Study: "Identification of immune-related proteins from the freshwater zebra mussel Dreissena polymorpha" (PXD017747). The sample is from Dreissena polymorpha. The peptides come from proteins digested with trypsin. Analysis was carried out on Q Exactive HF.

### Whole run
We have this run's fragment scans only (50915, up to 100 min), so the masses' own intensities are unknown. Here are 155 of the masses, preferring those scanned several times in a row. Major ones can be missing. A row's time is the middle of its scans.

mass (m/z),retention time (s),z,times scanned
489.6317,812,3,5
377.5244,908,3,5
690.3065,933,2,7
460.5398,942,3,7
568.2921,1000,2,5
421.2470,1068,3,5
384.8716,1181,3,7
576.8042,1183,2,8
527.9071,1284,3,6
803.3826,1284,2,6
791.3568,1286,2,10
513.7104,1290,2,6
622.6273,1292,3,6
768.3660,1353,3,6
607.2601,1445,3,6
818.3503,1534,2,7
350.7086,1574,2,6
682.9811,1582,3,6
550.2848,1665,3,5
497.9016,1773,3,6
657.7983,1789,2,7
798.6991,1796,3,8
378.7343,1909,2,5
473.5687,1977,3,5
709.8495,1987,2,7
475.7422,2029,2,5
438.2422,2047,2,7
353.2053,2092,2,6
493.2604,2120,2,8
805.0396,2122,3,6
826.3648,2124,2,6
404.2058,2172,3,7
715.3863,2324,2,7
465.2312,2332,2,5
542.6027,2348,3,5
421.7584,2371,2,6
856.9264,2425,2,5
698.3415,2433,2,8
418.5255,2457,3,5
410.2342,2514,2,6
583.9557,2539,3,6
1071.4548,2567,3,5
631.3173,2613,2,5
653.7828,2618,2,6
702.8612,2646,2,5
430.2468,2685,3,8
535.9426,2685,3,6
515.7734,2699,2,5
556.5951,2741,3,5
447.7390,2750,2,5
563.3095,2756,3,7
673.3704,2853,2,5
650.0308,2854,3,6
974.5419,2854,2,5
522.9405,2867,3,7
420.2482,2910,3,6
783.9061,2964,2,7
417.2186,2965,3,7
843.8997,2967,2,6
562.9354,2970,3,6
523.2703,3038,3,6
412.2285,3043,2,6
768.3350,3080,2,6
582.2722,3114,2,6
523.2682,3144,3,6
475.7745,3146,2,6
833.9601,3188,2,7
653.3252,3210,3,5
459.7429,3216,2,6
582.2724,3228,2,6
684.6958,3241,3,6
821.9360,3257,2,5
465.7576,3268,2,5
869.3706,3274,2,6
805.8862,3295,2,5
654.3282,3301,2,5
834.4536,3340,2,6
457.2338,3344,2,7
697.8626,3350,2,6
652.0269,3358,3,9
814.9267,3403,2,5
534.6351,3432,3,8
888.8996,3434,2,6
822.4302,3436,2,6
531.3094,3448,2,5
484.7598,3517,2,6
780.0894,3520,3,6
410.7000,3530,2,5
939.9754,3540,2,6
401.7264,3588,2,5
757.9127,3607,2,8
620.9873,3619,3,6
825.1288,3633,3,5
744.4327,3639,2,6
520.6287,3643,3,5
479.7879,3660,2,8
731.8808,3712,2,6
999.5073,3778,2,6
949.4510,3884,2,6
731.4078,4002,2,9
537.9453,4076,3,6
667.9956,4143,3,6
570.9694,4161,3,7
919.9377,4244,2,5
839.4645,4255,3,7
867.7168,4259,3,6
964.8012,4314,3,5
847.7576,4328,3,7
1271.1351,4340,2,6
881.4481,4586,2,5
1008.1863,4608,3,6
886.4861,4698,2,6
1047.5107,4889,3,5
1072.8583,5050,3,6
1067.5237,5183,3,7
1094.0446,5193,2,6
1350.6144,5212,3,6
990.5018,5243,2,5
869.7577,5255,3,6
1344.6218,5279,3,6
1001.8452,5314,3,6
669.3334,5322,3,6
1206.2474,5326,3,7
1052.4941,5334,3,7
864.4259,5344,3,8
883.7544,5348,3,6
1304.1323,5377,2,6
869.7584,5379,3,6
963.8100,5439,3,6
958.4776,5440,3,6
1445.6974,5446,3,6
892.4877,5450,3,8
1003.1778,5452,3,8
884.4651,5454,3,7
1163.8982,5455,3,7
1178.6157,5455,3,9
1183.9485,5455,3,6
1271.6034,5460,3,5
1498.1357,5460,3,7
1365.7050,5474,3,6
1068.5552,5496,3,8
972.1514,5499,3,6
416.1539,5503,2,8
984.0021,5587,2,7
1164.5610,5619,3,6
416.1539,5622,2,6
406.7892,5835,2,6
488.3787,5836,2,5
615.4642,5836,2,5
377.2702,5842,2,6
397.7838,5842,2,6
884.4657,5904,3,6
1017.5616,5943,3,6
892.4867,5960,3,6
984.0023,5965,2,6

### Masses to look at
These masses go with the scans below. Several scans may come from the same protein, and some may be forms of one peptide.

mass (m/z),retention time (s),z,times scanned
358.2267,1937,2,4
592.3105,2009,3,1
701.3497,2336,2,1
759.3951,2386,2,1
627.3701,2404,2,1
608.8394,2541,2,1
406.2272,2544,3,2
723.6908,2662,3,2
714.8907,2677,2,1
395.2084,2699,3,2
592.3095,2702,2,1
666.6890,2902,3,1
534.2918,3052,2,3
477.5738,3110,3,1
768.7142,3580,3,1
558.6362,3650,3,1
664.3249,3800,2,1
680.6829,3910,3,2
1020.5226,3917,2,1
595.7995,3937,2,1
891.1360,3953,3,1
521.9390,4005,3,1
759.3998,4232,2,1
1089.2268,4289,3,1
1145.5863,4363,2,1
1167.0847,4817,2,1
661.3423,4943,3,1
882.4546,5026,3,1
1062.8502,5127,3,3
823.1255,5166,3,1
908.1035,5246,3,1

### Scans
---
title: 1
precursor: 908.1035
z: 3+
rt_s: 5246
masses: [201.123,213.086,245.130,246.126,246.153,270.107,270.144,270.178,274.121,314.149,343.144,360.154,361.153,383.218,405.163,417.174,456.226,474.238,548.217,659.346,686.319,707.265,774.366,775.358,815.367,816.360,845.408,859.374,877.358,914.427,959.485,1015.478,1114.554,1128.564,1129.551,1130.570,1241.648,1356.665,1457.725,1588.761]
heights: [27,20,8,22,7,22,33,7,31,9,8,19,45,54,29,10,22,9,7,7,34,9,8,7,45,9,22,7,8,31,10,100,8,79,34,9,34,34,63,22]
Marked peaks: 246.153 = y2 | 383.218 = y3 | 686.319 = y6 | 815.367 = y7 | 914.427 = y8 | 1015.478 = y9 | 1128.564 = y10 | 1241.648 = y11 | 1356.665 = y12 | 1457.725 = y13 | 1588.761 = y14 | 201.123 = b2 | 361.153 = b3 | 474.238 = b4 | 343.144 = b3-H2O | 456.226 = b4-H2O | 213.086 = int. PD | 245.130 = int. LM | 246.126 = int. LC(cam)-CO | 270.107 = int. GPD | 274.121 = int. LC(cam) | 360.154 = int. PDF | 405.163 = int. C(cam)LM | 417.174 = int. GPDF | 707.265 = int. PDFMTD
Putative IDs:
  SLC(cam)LMLGPDFMTDIITVETSDHAR [0.99]

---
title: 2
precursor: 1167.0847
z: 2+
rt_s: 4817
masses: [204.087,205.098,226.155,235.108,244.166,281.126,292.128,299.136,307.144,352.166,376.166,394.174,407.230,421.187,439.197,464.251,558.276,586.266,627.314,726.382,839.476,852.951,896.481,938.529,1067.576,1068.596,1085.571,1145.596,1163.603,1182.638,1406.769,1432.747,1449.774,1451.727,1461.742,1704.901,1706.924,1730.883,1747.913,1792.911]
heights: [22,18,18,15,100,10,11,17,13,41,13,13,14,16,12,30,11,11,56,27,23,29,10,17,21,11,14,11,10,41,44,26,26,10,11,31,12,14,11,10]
Marked peaks: 244.166 = y2 | 407.230 = y3 | 464.251 = y4 | 627.314 = y5 | 726.382 = y6 | 839.476 = y7 | 938.529 = y8 | 1067.576 = y9 | 1449.774 = y12 | 1747.913 = y15 | 205.098 = b2 | 352.166 = b3 | 586.266 = b5 | 226.155 = y2-H2O | 1432.747 = y12-NH3 | 1730.883 = y15-NH3 | 558.276 = a5 | 235.108 = int. FS | 281.126 = int. PSN-H2O | 299.136 = int. PSN | 439.197 = int. GFFS
Putative IDs:
  FGFFSPSNPNK(carb)EVLVYGYPK [0.85]

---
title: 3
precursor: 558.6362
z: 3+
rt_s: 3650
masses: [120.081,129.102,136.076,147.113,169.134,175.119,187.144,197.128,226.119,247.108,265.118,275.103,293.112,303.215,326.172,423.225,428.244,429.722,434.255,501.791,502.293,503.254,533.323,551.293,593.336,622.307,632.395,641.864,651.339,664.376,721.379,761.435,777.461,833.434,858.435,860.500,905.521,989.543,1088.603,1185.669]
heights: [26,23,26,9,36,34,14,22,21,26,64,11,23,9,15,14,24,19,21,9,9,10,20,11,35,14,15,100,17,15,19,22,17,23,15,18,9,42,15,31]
Marked peaks: 175.119 = y1 | 303.215 = y2 | 434.255 = y3 | 533.323 = y4 | 632.395 = y5 | 761.435 = y6 | 860.500 = y7 | 989.543 = y8 | 1088.603 = y9 | 1185.669 = y10 | 593.336 = y10++ | 641.864 = y11++ | 428.244 = y11+++ | 293.112 = b2 | 275.103 = b2-H2O | 265.118 = a2 | 169.134 = int. VP-CO | 197.128 = int. VP | 326.172 = int. PVE | 423.225 = int. PPVE | 651.339 = int. PPVEVE | 136.076 = immonium Y
Putative IDs:
  EYVPPVEVEVVMKR [0.99]

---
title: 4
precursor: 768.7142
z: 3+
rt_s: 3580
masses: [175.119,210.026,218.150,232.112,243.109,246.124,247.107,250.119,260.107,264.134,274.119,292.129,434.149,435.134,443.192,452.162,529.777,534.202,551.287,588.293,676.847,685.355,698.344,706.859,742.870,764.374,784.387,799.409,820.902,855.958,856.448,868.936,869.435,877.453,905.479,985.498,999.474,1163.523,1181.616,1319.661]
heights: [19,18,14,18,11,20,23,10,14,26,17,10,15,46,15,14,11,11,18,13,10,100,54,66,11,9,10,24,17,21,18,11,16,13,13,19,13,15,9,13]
Marked peaks: 175.119 = y1 | 246.124 = y4++ | 588.293 = y5 | 551.287 = y9++ | 706.859 = y12++ | 764.374 = y13++ | 877.453 = y15++ | 292.129 = b2 | 452.162 = b3 | 784.387 = y7-NH3 | 698.344 = y12-NH3++ | 868.936 = y15-NH3++ | 274.119 = b2-H2O | 434.149 = b3-H2O | 435.134 = b3-NH3 | 534.202 = b4-NH3 | 264.134 = a2 | 232.112 = int. C(cam)V-CO | 260.107 = int. C(cam)V | 869.435 = y15-NH3++ isotope
Putative IDs:
  QYC(cam)VILDPVDEK(carb)GRPQMGR [0.85]

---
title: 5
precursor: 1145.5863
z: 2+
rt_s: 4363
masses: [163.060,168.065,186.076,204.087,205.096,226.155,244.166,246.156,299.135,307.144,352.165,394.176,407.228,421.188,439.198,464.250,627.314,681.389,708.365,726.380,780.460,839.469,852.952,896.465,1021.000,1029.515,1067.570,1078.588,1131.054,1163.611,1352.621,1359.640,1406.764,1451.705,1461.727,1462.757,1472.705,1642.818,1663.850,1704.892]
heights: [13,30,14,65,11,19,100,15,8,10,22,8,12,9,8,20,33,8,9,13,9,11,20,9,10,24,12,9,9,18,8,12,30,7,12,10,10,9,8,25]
Against scan 2, this peptide measures about 43.00 Da lighter. Shared peaks include scan 2's b3, y2, y3, y4, y5, y6, y7 and y9. Shifted by that mass: scan 2's y12 to 1406.764, y15 to 1704.892.
Marked peaks: 244.166 = y2 | 407.228 = y3 | 464.250 = y4 | 627.314 = y5 | 726.380 = y6 | 839.469 = y7 | 1067.570 = y9 | 1406.764 = y12 | 1704.892 = y15 | 852.952 = y15++ | 896.465 = y16++ | 205.096 = b2 | 352.165 = b3 | 1352.621 = b12 | 1451.705 = b13 | 1663.850 = b15 | 226.155 = y2-H2O | 299.135 = int. PSN | 439.198 = int. GFFS | 681.389 = int. PNKEVL
Putative IDs:
  FGFFSPSNPNKEVLVYGYPK [0.99]

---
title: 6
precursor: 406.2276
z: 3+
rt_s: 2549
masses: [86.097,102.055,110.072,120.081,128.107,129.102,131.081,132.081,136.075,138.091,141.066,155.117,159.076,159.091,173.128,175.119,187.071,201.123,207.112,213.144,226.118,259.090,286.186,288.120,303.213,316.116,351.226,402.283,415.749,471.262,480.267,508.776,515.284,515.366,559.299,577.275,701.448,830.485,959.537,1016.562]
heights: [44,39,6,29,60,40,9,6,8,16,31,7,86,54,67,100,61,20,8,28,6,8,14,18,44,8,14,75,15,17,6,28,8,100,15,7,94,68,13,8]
Marked peaks: 175.119 = y1 | 303.213 = y2 | 402.283 = y3 | 515.366 = y4 | 701.448 = y5 | 351.226 = y5++ | 830.485 = y6 | 415.749 = y6++ | 959.537 = y7 | 480.267 = y7++ | 1016.562 = y8 | 508.776 = y8++ | 559.299 = y9++ | 201.123 = b2 | 286.186 = y2-NH3 | 471.262 = y7-H2O++ | 173.128 = a2 | 131.081 = int. TG-CO | 141.066 = int. TG-H2O | 159.076 = int. TG | 187.071 = int. GE | 259.090 = int. EE | 288.120 = int. TGE | 316.116 = int. GEE | 86.097 = immonium L/I | 102.055 = immonium E | 159.091 = immonium W
Putative IDs:
  VTGEEWLVKR [0.99]

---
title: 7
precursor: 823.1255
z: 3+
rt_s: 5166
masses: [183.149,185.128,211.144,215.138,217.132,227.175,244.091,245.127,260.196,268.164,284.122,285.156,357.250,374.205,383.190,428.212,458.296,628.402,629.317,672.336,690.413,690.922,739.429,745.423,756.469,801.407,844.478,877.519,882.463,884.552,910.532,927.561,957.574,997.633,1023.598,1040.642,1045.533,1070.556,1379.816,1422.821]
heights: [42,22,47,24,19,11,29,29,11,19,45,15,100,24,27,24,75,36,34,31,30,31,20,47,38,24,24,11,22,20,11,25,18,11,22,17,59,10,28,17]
Marked peaks: 260.196 = y2 | 357.250 = y3 | 458.296 = y4 | 628.402 = y6 | 756.469 = y7 | 927.561 = y8 | 1040.642 = y9 | 1422.821 = y13 | 185.128 = b2 | 428.212 = b4 | 672.336 = b6 | 882.463 = b8 | 1045.533 = b9 | 739.429 = y7-NH3 | 910.532 = y8-NH3 | 183.149 = int. PL-CO | 211.144 = int. PL | 217.132 = int. PF-CO | 244.091 = int. QD | 245.127 = int. PF | 284.122 = int. PGE | 374.205 = int. PLY | 383.190 = int. PGEV
Putative IDs:
  LAQDPFPLYPGEVLK(carb)QAVTPLK [0.90]

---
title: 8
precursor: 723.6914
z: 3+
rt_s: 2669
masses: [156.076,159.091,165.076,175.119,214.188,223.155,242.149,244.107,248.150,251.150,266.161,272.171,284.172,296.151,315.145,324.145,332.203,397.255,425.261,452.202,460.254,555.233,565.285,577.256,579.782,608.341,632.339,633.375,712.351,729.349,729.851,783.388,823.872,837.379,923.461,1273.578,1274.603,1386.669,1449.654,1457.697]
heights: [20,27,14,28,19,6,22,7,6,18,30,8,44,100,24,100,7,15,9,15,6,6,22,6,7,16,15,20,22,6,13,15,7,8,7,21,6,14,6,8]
Marked peaks: 284.172 = y2 | 397.255 = y3 | 633.375 = y5 | 579.782 = y9++ | 1273.578 = y10 | 1386.669 = y11 | 1457.697 = y12 | 729.349 = y12++ | 923.461 = y16++ | 324.145 = b2 | 452.202 = b4 | 565.285 = b5 | 712.351 = b6 | 783.388 = b7 | 837.379 = b14++ | 266.161 = y2-H2O | 577.256 = b10-H2O++ | 296.151 = a2 | 223.155 = int. IH-CO | 242.149 = int. GAL | 244.107 = int. WG | 251.150 = int. IH | 315.145 = int. WGA | 159.091 = immonium W
Putative IDs:
  HWGALFALDC(cam)NNHHVIHK [0.99]

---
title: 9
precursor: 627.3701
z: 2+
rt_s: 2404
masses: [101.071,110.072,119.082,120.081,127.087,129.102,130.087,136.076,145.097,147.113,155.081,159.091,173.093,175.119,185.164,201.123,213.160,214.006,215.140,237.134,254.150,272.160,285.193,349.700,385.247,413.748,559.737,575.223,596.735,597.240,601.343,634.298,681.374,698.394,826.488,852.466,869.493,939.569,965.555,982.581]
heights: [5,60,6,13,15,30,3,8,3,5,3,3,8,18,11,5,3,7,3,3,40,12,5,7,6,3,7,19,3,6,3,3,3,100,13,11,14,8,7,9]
Marked peaks: 175.119 = y1 | 601.343 = y5 | 698.394 = y6 | 349.700 = y6++ | 869.493 = y7 | 982.581 = y8 | 173.093 = b2 | 272.160 = b3 | 385.247 = b4 | 681.374 = y6-NH3 | 852.466 = y7-NH3 | 965.555 = y8-NH3 | 155.081 = b2-H2O | 254.150 = b3-H2O | 145.097 = a2 | 185.164 = int. VI-CO | 201.123 = int. TV | 213.160 = int. VI | 285.193 = int. IK(carb) | 101.071 = immonium Q
Putative IDs:
  ATVIK(carb)PNQAIR [0.90]

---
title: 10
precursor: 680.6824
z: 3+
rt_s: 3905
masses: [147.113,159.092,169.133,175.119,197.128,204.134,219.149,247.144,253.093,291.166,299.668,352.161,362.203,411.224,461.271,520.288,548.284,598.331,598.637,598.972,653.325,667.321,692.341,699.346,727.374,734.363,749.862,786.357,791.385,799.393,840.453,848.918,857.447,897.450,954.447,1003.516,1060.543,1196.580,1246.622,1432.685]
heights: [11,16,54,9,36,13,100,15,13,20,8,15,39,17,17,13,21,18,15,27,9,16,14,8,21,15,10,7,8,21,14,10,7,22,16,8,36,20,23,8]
Marked peaks: 147.113 = y1 | 204.134 = y2 | 291.166 = y3 | 362.203 = y4 | 461.271 = y5 | 598.331 = y6 | 299.668 = y6++ | 727.374 = y7 | 840.453 = y8 | 1003.516 = y9 | 1060.543 = y10 | 1246.622 = y11 | 692.341 = y12++ | 749.862 = y13++ | 799.393 = y14++ | 848.918 = y15++ | 897.450 = y16++ | 598.637 = y16+++ | 247.144 = b2 | 219.149 = a2 | 169.133 = int. VP-CO | 197.128 = int. VP | 253.093 = int. DH | 352.161 = int. VDH | 411.224 = int. PVVD | 548.284 = int. PVVDH | 734.363 = int. PVVDHW | 159.092 = immonium W | 598.972 = y16+++ isotope
Putative IDs:
  FVPVVDHWGYIEHVASGK [0.99]

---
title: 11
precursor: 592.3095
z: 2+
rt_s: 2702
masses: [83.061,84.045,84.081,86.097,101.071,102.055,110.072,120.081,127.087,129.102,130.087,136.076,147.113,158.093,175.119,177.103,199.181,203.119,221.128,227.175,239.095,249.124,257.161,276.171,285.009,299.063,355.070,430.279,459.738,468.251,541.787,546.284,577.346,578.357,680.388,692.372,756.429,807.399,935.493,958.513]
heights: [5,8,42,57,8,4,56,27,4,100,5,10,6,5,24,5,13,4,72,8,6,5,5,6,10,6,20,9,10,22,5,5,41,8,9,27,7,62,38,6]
Marked peaks: 175.119 = y1 | 430.279 = y4 | 577.346 = y5 | 692.372 = y6 | 807.399 = y7 | 935.493 = y8 | 468.251 = y8++ | 541.787 = y9++ | 249.124 = b2 | 158.093 = y1-NH3 | 257.161 = y2-NH3 | 459.738 = y8-NH3++ | 221.128 = a2 | 276.171 = int. FK | 84.081 = immonium K-NH3 | 120.081 = immonium F
Putative IDs:
  TFKDDFGVVR [0.99]

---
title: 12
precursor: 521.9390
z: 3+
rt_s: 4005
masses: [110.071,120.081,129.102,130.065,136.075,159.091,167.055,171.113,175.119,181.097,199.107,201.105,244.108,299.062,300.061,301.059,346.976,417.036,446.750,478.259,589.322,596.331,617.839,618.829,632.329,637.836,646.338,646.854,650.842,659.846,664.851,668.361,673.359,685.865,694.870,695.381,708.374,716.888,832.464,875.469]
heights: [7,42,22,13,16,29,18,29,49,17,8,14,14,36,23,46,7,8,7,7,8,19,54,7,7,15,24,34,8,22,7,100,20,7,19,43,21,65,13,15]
Marked peaks: no ion series assigned
Putative IDs: unassigned

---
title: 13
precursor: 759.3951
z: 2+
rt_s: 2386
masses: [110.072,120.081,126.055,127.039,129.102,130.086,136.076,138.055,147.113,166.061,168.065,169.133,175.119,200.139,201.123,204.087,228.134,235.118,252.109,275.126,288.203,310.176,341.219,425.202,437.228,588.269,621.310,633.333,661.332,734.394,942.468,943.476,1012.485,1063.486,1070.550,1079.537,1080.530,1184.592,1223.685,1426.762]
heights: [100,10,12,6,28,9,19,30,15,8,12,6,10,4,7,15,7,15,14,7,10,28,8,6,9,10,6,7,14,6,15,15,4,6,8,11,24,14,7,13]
Marked peaks: 147.113 = y1 | 310.176 = y2 | 425.202 = y3 | 588.269 = y4 | 1070.550 = y9 | 1184.592 = y10 | 661.332 = y11++ | 129.102 = y1-H2O | 130.086 = y1-NH3 | 169.133 = a2 | 200.139 = int. VQ-CO | 228.134 = int. VQ | 235.118 = int. PH | 252.109 = int. HN | 341.219 = int. VQI | 110.072 = immonium H | 136.076 = immonium Y
Putative IDs:
  VPHNAAVQIYDYK [0.99]

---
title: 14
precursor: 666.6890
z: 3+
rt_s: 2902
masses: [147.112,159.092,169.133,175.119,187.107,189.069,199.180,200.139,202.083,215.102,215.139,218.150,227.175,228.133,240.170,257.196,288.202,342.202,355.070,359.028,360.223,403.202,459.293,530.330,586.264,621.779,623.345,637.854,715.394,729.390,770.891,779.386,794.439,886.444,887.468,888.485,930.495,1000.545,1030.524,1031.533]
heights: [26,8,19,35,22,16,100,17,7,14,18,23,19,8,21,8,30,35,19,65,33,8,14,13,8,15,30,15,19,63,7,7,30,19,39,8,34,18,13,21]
Marked peaks: 147.112 = y1 | 218.150 = y2 | 360.223 = y4 | 459.293 = y5 | 530.330 = y6 | 1000.545 = y11 | 886.444 = y18++ | 227.175 = b2 | 342.202 = b3 | 200.139 = y2-H2O | 199.180 = a2
Putative IDs:
  IIDVQEGDKADVNAAVAAAK [0.90]

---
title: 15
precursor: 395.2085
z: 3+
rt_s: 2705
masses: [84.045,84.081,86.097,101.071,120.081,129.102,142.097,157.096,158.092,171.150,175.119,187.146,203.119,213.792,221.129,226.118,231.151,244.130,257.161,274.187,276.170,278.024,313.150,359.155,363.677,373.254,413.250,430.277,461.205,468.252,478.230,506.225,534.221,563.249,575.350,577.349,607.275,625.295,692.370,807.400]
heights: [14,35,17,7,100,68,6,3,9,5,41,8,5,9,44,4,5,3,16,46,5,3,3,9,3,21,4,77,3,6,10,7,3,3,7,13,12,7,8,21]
The same neutral mass as scan 11, at another charge and at about the same time. Recurring here: that scan's y1, y4, y5, y6, y7 and y8++.
Marked peaks: 175.119 = y1 | 274.187 = y2 | 373.254 = y3 | 430.277 = y4 | 577.349 = y5 | 692.370 = y6 | 807.400 = y7 | 468.252 = y8++ | 607.275 = b5 | 158.092 = y1-NH3 | 257.161 = y2-NH3 | 413.250 = y4-NH3 | 221.129 = a2 | 129.102 = int. GV-CO | 157.096 = int. GV | 244.130 = int. KD | 276.170 = int. FK | 359.155 = int. KDD | 506.225 = int. FKDD | 84.081 = immonium K-NH3 | 120.081 = immonium F
Putative IDs:
  TFKDDFGVVR [0.99]

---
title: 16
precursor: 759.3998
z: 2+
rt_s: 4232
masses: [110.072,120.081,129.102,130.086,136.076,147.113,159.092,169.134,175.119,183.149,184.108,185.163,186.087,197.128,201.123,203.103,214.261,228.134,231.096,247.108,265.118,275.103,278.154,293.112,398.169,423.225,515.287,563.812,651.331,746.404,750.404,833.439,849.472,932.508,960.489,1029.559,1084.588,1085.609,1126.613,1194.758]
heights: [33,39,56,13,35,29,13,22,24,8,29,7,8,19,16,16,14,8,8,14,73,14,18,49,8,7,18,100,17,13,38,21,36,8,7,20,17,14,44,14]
Relative to scan 3, the neutral mass is about 156.10 Da lighter. Recurring here: that scan's b2. Shifted by that mass: that scan's y2 to 147.113 (y1 here), y3 to 278.154 (y2 here), y8 to 833.439 (y7 here), y9 to 932.508 (y8 here), y10 to 1029.559 (y9 here).
Marked peaks: 147.113 = y1 | 278.154 = y2 | 833.439 = y7 | 932.508 = y8 | 1029.559 = y9 | 515.287 = y9++ | 1126.613 = y10 | 563.812 = y10++ | 293.112 = b2 | 129.102 = y1-H2O | 130.086 = y1-NH3 | 275.103 = b2-H2O | 265.118 = a2 | 750.404 = parent-H2O++ | 169.134 = int. VP-CO | 197.128 = int. VP | 423.225 = int. PPVE | 651.331 = int. PPVEVE | 136.076 = immonium Y
Putative IDs:
  EYVPPVEVEVVMK [0.99]

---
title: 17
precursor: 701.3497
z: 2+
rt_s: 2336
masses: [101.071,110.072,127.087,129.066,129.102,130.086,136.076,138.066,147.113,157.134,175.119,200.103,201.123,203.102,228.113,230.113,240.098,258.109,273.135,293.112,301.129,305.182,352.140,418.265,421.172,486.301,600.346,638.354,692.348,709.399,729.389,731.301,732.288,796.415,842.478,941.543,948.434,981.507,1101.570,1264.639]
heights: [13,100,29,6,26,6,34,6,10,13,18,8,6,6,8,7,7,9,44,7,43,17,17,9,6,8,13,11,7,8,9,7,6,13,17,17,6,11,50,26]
Marked peaks: 175.119 = y1 | 486.301 = y4 | 600.346 = y5 | 729.389 = y6 | 842.478 = y7 | 941.543 = y8 | 1101.570 = y9 | 1264.639 = y10 | 301.129 = b2 | 273.135 = a2 | 692.348 = parent-H2O++ | 110.072 = immonium H | 136.076 = immonium Y
Putative IDs:
  HYC(cam)VIENPTIR [0.99]

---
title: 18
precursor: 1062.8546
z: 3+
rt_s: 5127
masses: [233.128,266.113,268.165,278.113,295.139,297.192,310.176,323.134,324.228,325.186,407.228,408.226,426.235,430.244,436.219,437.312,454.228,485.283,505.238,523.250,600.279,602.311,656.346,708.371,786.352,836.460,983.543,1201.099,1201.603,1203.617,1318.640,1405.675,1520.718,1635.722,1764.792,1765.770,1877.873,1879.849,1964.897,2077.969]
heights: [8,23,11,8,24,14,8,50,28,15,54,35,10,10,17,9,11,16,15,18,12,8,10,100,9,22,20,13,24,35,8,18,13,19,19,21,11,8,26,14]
Marked peaks: 310.176 = y2 | 407.228 = y3 | 708.371 = y6 | 836.460 = y7 | 983.543 = y8 | 1203.617 = y10 | 602.311 = y10++ | 1318.640 = y11 | 1405.675 = y12 | 1520.718 = y13 | 1635.722 = y14 | 1764.792 = y15 | 1877.873 = y16 | 1964.897 = y17 | 2077.969 = y18 | 1201.099 = y21++ | 454.228 = b5 | 786.352 = b8 | 266.113 = b3-H2O | 323.134 = b4-H2O | 436.219 = b5-H2O | 523.250 = b6-H2O | 426.235 = a5 | 268.165 = int. PGL | 324.228 = int. PLL | 325.186 = int. NPL | 430.244 = int. FKPG | 437.312 = int. PLLL | 600.279 = int. PGLSMN | 1201.603 = y21++ isotope
Putative IDs:
  EGPGLSMNPLLLSLEDDSDGYFKPGFPYK [0.75]

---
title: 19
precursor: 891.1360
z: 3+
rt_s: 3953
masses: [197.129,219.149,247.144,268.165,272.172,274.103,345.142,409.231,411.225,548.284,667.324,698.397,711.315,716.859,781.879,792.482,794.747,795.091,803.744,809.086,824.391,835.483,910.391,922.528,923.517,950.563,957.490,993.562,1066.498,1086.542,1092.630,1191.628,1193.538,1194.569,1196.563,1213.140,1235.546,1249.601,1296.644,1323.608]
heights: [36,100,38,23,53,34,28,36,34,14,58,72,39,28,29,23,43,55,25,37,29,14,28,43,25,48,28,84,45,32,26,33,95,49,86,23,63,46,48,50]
Marked peaks: 272.172 = y2 | 409.231 = y3 | 835.483 = y7 | 922.528 = y8 | 993.562 = y9 | 1092.630 = y10 | 1213.140 = y21++ | 809.086 = y21+++ | 247.144 = b2 | 219.149 = a2 | 411.225 = int. PVVD | 548.284 = int. PVVDH
Putative IDs:
  FVPVVDHWGYIEHVASGK(carb)VVHPR [0.35]

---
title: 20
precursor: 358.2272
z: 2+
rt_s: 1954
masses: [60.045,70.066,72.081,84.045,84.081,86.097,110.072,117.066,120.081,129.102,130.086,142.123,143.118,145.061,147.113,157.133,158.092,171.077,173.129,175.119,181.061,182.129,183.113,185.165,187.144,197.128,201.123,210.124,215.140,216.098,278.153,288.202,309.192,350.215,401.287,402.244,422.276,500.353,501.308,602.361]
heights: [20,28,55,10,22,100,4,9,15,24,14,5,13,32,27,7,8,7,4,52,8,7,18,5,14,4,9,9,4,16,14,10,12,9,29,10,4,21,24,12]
Marked peaks: 175.119 = y1 | 288.202 = y2 | 401.287 = y3 | 500.353 = y4 | 145.061 = b2 | 216.098 = b3 | 158.092 = y1-NH3 | 60.045 = a1 | 117.066 = a2 | 72.081 = immonium V | 86.097 = immonium L/I
Putative IDs:
  SGAVLLR [0.98]

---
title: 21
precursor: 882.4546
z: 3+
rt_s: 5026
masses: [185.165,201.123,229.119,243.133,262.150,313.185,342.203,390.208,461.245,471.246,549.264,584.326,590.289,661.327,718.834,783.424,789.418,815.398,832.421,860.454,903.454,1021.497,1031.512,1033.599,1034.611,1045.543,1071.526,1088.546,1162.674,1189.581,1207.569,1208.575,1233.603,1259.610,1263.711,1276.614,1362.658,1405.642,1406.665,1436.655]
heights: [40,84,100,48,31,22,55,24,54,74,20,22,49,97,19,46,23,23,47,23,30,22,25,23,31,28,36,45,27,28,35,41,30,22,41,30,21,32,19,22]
Marked peaks: 262.150 = y2 | 390.208 = y3 | 461.245 = y4 | 590.289 = y5 | 661.327 = y6 | 832.421 = y7 | 903.454 = y8 | 1031.512 = y9 | 1088.546 = y10 | 1189.581 = y11 | 1276.614 = y12 | 1405.642 = y13 | 229.119 = b2 | 342.203 = b3 | 471.246 = b4 | 584.326 = b5 | 783.424 = b7 | 815.398 = y7-NH3 | 1071.526 = y10-NH3 | 1259.610 = y12-NH3 | 201.123 = a2 | 243.133 = int. LE | 313.185 = int. LQA
Putative IDs:
  DLLELQALSSAVESTGQAK(carb)AEAQSR [0.90]

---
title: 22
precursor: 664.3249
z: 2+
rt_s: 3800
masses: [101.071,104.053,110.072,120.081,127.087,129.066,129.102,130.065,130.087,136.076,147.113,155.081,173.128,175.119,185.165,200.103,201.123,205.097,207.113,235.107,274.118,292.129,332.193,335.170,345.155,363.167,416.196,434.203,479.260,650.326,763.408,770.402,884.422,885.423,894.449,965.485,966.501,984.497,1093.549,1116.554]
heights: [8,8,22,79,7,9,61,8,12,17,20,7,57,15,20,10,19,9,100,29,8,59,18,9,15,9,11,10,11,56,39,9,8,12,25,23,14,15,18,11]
Marked peaks: 147.113 = y1 | 332.193 = y3 | 479.260 = y4 | 650.326 = y6 | 763.408 = y7 | 894.449 = y8 | 965.485 = y9 | 1093.549 = y11 | 235.107 = b2 | 292.129 = b3 | 363.167 = b4 | 434.203 = b5 | 129.102 = y1-H2O | 130.087 = y1-NH3 | 201.123 = y2-NH3 | 274.118 = b3-H2O | 345.155 = b4-H2O | 416.196 = b5-H2O | 207.113 = a2 | 335.170 = a4 | 101.071 = int. GA-CO | 129.066 = int. GA | 200.103 = int. GAA | 205.097 = int. FG | 104.053 = immonium M | 120.081 = immonium F
Putative IDs:
  SFGAAMIGNFNAK [0.99]

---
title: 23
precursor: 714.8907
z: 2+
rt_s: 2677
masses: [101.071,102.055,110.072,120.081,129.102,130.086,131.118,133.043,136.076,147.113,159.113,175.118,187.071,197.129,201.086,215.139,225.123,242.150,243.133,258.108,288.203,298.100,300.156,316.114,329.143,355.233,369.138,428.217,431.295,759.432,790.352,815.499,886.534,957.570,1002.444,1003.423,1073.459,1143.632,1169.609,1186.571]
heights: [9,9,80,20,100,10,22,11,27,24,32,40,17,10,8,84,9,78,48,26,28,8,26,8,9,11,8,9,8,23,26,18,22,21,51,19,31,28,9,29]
Marked peaks: no ion series assigned
Putative IDs: none found

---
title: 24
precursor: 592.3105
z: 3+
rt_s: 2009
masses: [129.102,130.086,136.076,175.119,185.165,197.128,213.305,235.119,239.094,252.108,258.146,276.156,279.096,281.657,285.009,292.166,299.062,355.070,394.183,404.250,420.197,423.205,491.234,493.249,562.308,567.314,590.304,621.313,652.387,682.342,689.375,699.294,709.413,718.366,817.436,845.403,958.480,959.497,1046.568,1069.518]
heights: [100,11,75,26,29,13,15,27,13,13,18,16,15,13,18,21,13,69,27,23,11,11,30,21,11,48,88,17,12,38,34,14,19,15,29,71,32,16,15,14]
Against scan 13, this peptide measures about 257.13 Da heavier. Moved by the same mass: scan 13's y1 to 404.250 (y3 here), y2 to 567.314 (y4 here), y3 to 682.342 (y5 here), y4 to 845.403 (y6 here).
Marked peaks: 276.156 = y2 | 404.250 = y3 | 567.314 = y4 | 682.342 = y5 | 845.403 = y6 | 423.205 = y6++ | 958.480 = y7 | 197.128 = b2 | 590.304 = b6 | 689.375 = b7 | 817.436 = b8 | 129.102 = y1-H2O | 130.086 = y1-NH3 | 258.146 = y2-H2O | 1069.518 = y8-NH3 | 562.308 = a6 | 235.119 = int. PH | 252.108 = int. HN | 279.096 = int. YD | 292.166 = int. YK | 394.183 = int. HNAA | 420.197 = int. PHNA | 491.234 = int. PHNAA | 136.076 = immonium Y
Putative IDs:
  VPHNAAVQIYDYKEK [0.99]

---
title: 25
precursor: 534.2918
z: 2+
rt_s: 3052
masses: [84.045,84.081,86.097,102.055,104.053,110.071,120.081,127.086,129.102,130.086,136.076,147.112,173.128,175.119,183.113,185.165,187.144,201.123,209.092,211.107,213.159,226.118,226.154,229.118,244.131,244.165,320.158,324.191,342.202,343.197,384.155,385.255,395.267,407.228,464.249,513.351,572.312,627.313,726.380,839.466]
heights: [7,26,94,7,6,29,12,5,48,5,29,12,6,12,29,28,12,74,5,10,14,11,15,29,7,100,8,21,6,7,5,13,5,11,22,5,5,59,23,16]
Against scan 5, this peptide measures about 1222.59 Da lighter. Recurring here: that scan's y2, y3, y4, y5, y6 and y7. Moved by the same mass: scan 5's b13 to 229.118 (b2 here).
Marked peaks: 147.112 = y1 | 244.165 = y2 | 407.228 = y3 | 464.249 = y4 | 627.313 = y5 | 726.380 = y6 | 839.466 = y7 | 229.118 = b2 | 342.202 = b3 | 129.102 = y1-H2O | 130.086 = y1-NH3 | 226.154 = y2-H2O | 211.107 = b2-H2O | 324.191 = b3-H2O | 102.055 = a1 | 201.123 = a2 | 185.165 = int. VL-CO | 213.159 = int. VL | 320.158 = int. VYG | 384.155 = int. YGY | 84.045 = immonium E-H2O | 84.081 = immonium K-NH3 | 86.097 = immonium L/I | 136.076 = immonium Y
Putative IDs:
  EVLVYGYPK [0.99]

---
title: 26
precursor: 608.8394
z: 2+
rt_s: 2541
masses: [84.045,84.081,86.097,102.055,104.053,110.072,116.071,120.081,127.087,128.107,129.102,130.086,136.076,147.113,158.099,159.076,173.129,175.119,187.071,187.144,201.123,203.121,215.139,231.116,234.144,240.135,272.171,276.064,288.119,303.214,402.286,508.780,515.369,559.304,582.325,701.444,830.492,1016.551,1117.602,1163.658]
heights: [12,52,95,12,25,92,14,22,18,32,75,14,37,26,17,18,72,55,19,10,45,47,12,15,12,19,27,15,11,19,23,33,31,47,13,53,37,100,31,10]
Same neutral mass as scan 6, at another charge and at about the same time. The peaks in common include that scan's y2, y3, y4, y5, y6, y8, y8++ and y9++.
Marked peaks: 175.119 = y1 | 303.214 = y2 | 402.286 = y3 | 515.369 = y4 | 701.444 = y5 | 830.492 = y6 | 1016.551 = y8 | 508.780 = y8++ | 1117.602 = y9 | 559.304 = y9++ | 201.123 = b2 | 240.135 = b3-H2O | 173.129 = a2 | 159.076 = int. TG | 187.071 = int. GE | 288.119 = int. TGE | 84.045 = immonium E-H2O | 84.081 = immonium K-NH3 | 86.097 = immonium L/I | 102.055 = immonium E
Putative IDs:
  VTGEEWLVKR [0.99]

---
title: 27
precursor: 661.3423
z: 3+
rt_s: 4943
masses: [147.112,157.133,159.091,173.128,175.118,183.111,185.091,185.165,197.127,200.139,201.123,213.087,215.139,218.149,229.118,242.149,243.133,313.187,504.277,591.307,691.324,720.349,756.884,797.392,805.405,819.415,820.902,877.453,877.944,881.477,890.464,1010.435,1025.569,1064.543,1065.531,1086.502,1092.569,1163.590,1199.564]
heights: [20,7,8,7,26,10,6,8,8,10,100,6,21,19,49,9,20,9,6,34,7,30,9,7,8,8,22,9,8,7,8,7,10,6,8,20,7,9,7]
Marked peaks: 147.112 = y1 | 218.149 = y2 | 504.277 = y5 | 591.307 = y6 | 720.349 = y7 | 819.415 = y8 | 890.464 = y9 | 1064.543 = y11 | 820.902 = y16++ | 877.453 = y17++ | 229.118 = b2 | 805.405 = b7 | 1092.569 = b10 | 1163.590 = b11 | 200.139 = y2-H2O | 201.123 = a2 | 242.149 = int. LQ | 313.187 = int. LQA
Putative IDs:
  DLLELQALSSAVESTGQAK + a sodium ion in place of a proton (+21.982 Da) (site open) [0.90]

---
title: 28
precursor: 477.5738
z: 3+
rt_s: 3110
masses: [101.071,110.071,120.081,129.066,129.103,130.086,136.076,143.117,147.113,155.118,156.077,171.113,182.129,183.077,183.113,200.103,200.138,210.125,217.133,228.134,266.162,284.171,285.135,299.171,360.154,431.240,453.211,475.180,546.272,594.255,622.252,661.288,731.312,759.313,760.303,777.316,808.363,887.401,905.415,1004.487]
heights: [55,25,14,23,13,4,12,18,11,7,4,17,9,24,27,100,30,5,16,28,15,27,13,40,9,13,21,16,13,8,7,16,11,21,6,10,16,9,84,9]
Marked peaks: 147.113 = y1 | 284.171 = y2 | 431.240 = y3 | 546.272 = y4 | 661.288 = y5 | 808.363 = y6 | 905.415 = y7 | 453.211 = y7++ | 1004.487 = y8 | 129.066 = b2 | 228.134 = b3 | 299.171 = b4 | 129.103 = y1-H2O | 130.086 = y1-NH3 | 266.162 = y2-H2O | 887.401 = y7-H2O | 210.125 = b3-H2O | 101.071 = a2 | 200.138 = a3 | 143.117 = int. AV-CO | 171.113 = int. AV | 200.103 = int. AQ | 285.135 = int. FH | 360.154 = int. PFD | 475.180 = int. PFDD | 622.252 = int. PFDDF | 759.313 = int. PFDDFH | 110.071 = immonium H | 120.081 = immonium F
Putative IDs:
  GAVAQVPFDDFHK [0.99]

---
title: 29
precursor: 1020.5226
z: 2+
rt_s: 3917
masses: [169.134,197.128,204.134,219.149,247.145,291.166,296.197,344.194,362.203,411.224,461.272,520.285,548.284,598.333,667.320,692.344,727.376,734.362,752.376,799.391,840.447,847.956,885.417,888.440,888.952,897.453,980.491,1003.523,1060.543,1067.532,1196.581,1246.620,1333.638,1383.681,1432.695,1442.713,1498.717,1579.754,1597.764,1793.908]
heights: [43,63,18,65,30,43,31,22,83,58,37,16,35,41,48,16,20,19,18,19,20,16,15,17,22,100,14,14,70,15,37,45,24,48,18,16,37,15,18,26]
Same neutral mass as scan 10, at another charge and at about the same time. Recurring here: that scan's y7, y8, y9, y10, y11, y12++, y14++ and y16++.
Marked peaks: 204.134 = y2 | 291.166 = y3 | 362.203 = y4 | 461.272 = y5 | 598.333 = y6 | 727.376 = y7 | 840.447 = y8 | 1003.523 = y9 | 1060.543 = y10 | 1246.620 = y11 | 1383.681 = y12 | 692.344 = y12++ | 1498.717 = y13 | 1597.764 = y14 | 799.391 = y14++ | 1793.908 = y16 | 897.453 = y16++ | 247.145 = b2 | 344.194 = b3 | 980.491 = b8 | 1442.713 = b12 | 1579.754 = b13 | 888.440 = y16-H2O++ | 219.149 = a2 | 169.134 = int. VP-CO | 197.128 = int. VP | 296.197 = int. VPV | 411.224 = int. PVVD | 548.284 = int. PVVDH | 734.362 = int. PVVDHW
Putative IDs:
  FVPVVDHWGYIEHVASGK [0.99]

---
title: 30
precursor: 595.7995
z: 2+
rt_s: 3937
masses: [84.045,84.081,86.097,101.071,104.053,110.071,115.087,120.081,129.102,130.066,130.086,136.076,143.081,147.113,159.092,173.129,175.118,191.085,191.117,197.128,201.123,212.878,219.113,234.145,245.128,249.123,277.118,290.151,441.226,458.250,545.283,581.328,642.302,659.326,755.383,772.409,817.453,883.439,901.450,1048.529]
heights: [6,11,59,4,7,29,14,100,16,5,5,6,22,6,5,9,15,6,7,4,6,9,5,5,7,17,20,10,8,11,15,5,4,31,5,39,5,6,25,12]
Marked peaks: 175.118 = y1 | 458.250 = y3 | 545.283 = y4 | 659.326 = y5 | 772.409 = y6 | 901.450 = y7 | 1048.529 = y8 | 143.081 = b2 | 290.151 = b3 | 441.226 = y3-NH3 | 642.302 = y5-NH3 | 755.383 = y6-NH3 | 883.439 = y7-H2O | 115.087 = a2 | 191.117 = int. AF-CO | 219.113 = int. AF | 249.123 = int. FE-CO | 277.118 = int. FE | 84.045 = immonium E-H2O | 86.097 = immonium L/I | 120.081 = immonium F | 159.092 = immonium W
Putative IDs:
  AAFELNSPWR [0.99]

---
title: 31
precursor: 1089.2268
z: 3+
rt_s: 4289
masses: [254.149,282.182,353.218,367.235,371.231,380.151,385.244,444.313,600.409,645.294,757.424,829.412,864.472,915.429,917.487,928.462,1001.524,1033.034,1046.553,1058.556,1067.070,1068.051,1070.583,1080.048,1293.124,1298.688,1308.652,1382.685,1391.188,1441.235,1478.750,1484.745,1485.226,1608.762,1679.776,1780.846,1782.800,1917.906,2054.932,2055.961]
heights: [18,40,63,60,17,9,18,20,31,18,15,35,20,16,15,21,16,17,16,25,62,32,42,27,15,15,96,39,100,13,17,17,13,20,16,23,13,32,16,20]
Marked peaks: 917.487 = y8 | 1608.762 = y15 | 1679.776 = y16 | 1780.846 = y17 | 1917.906 = y18 | 2054.932 = y19 | 1293.124 = y24++ | 1391.188 = y26++ | 385.244 = b4 | 829.412 = y7-NH3 | 1382.685 = y26-NH3++ | 367.235 = b4-H2O | 254.149 = int. PVG | 353.218 = int. VPVG | 371.231 = int. AISV
Putative IDs:
  LAISVPVGNFVIHHTAGGSC(cam)TTQAEC(cam)IGLVR via the M+1 peak [0.90]

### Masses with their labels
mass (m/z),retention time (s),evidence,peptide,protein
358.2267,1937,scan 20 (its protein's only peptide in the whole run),SGAVLLR,Uncharacterized protein (A0A9D4HC76) (rests on one peptide)
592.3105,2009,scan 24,VPHNAAVQIYDYKEK,Major vault protein (A0A9D4MVN2)
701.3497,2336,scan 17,HYC(cam)VIENPTIR,a variant or close relative of Major vault protein (A0A9D4MVN2)
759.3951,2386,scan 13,VPHNAAVQIYDYK,Major vault protein (A0A9D4MVN2)
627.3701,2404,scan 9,ATVIK(carb)PNQAIR,Major vault protein (A0A9D4MVN2)
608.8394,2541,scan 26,VTGEEWLVKR,Major vault protein (A0A9D4MVN2)
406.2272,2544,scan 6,VTGEEWLVKR,Major vault protein (A0A9D4MVN2)
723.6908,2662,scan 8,HWGALFALDC(cam)NNHHVIHK,Uncharacterized protein (A0A9D4QJZ5)
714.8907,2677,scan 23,unknown,-
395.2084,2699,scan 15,TFKDDFGVVR,Major vault protein (A0A9D4MVN2)
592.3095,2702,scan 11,TFKDDFGVVR,Major vault protein (A0A9D4MVN2)
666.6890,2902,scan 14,IIDVQEGDKADVNAAVAAAK,Omega-crystallin (A0A9D4K2E0)
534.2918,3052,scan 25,EVLVYGYPK,Uncharacterized protein (A0A9D4QJZ5)
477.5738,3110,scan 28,GAVAQVPFDDFHK,Major vault protein (A0A9D4MVN2)
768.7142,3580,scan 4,QYC(cam)VILDPVDEK(carb)GRPQMGR,Major vault protein (A0A9D4MVN2)
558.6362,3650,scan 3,EYVPPVEVEVVMKR,Major vault protein (A0A9D4MVN2)
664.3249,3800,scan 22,SFGAAMIGNFNAK,Peptidoglycan-recognition protein (A0A9D3YWQ1)
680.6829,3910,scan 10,FVPVVDHWGYIEHVASGK,Uncharacterized protein (A0A9D4QJZ5)
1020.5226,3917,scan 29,FVPVVDHWGYIEHVASGK,Uncharacterized protein (A0A9D4QJZ5)
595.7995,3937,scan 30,AAFELNSPWR,Omega-crystallin (A0A9D4K2E0)
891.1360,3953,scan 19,FVPVVDHWGYIEHVASGK(carb)VVHPR (only a guess),"Uncharacterized protein (A0A9D4QJZ5), if the peptide is right"
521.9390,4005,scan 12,unknown,-
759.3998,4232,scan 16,EYVPPVEVEVVMK,Major vault protein (A0A9D4MVN2)
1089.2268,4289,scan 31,LAISVPVGNFVIHHTAGGSC(cam)TTQAEC(cam)IGLVR via the M+1 peak,Peptidoglycan-recognition protein (A0A9D3YWQ1)
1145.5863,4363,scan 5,FGFFSPSNPNKEVLVYGYPK,Uncharacterized protein (A0A9D4QJZ5)
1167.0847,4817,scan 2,FGFFSPSNPNK(carb)EVLVYGYPK,Uncharacterized protein (A0A9D4QJZ5)
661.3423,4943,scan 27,"DLLELQALSSAVESTGQAK plus a sodium ion in place of a proton (+21.982 Da), site not determined",Major vault protein (A0A9D4MVN2)
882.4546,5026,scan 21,DLLELQALSSAVESTGQAK(carb)AEAQSR,Major vault protein (A0A9D4MVN2)
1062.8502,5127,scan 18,EGPGLSMNPLLLSLEDDSDGYFKPGFPYK (uncertain),-
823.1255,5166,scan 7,LAQDPFPLYPGEVLK(carb)QAVTPLK,Major vault protein (A0A9D4MVN2)
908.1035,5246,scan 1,SLC(cam)LMLGPDFMTDIITVETSDHAR,Major vault protein (A0A9D4MVN2)

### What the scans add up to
- Scans 1, 3, 4, 6, 7, 9, 11, 13, 15, 16, 17, 21, 24, 26, 27 and 28: 14 peptides of Major vault protein (DPMN_006608, A0A9D4MVN2) or of its close relatives.
- Scans 2, 5, 8, 10, 25 and 29: 4 peptides of Uncharacterized protein (DPMN_107573, A0A9D4QJZ5). These scans cover residues 45-62, 86-103 and 135-154 of its 301 residues. Scan 19 may belong here too.
- Scans 14 and 30: 2 peptides of Omega-crystallin (DPMN_103498, A0A9D4K2E0). These scans cover residues 46-75 of its 496 residues.
- Scans 22 and 31: 2 peptides of Peptidoglycan-recognition protein (DPMN_065851, A0A9D3YWQ1). These scans cover residues 81-111 and 160-172 of its 233 residues.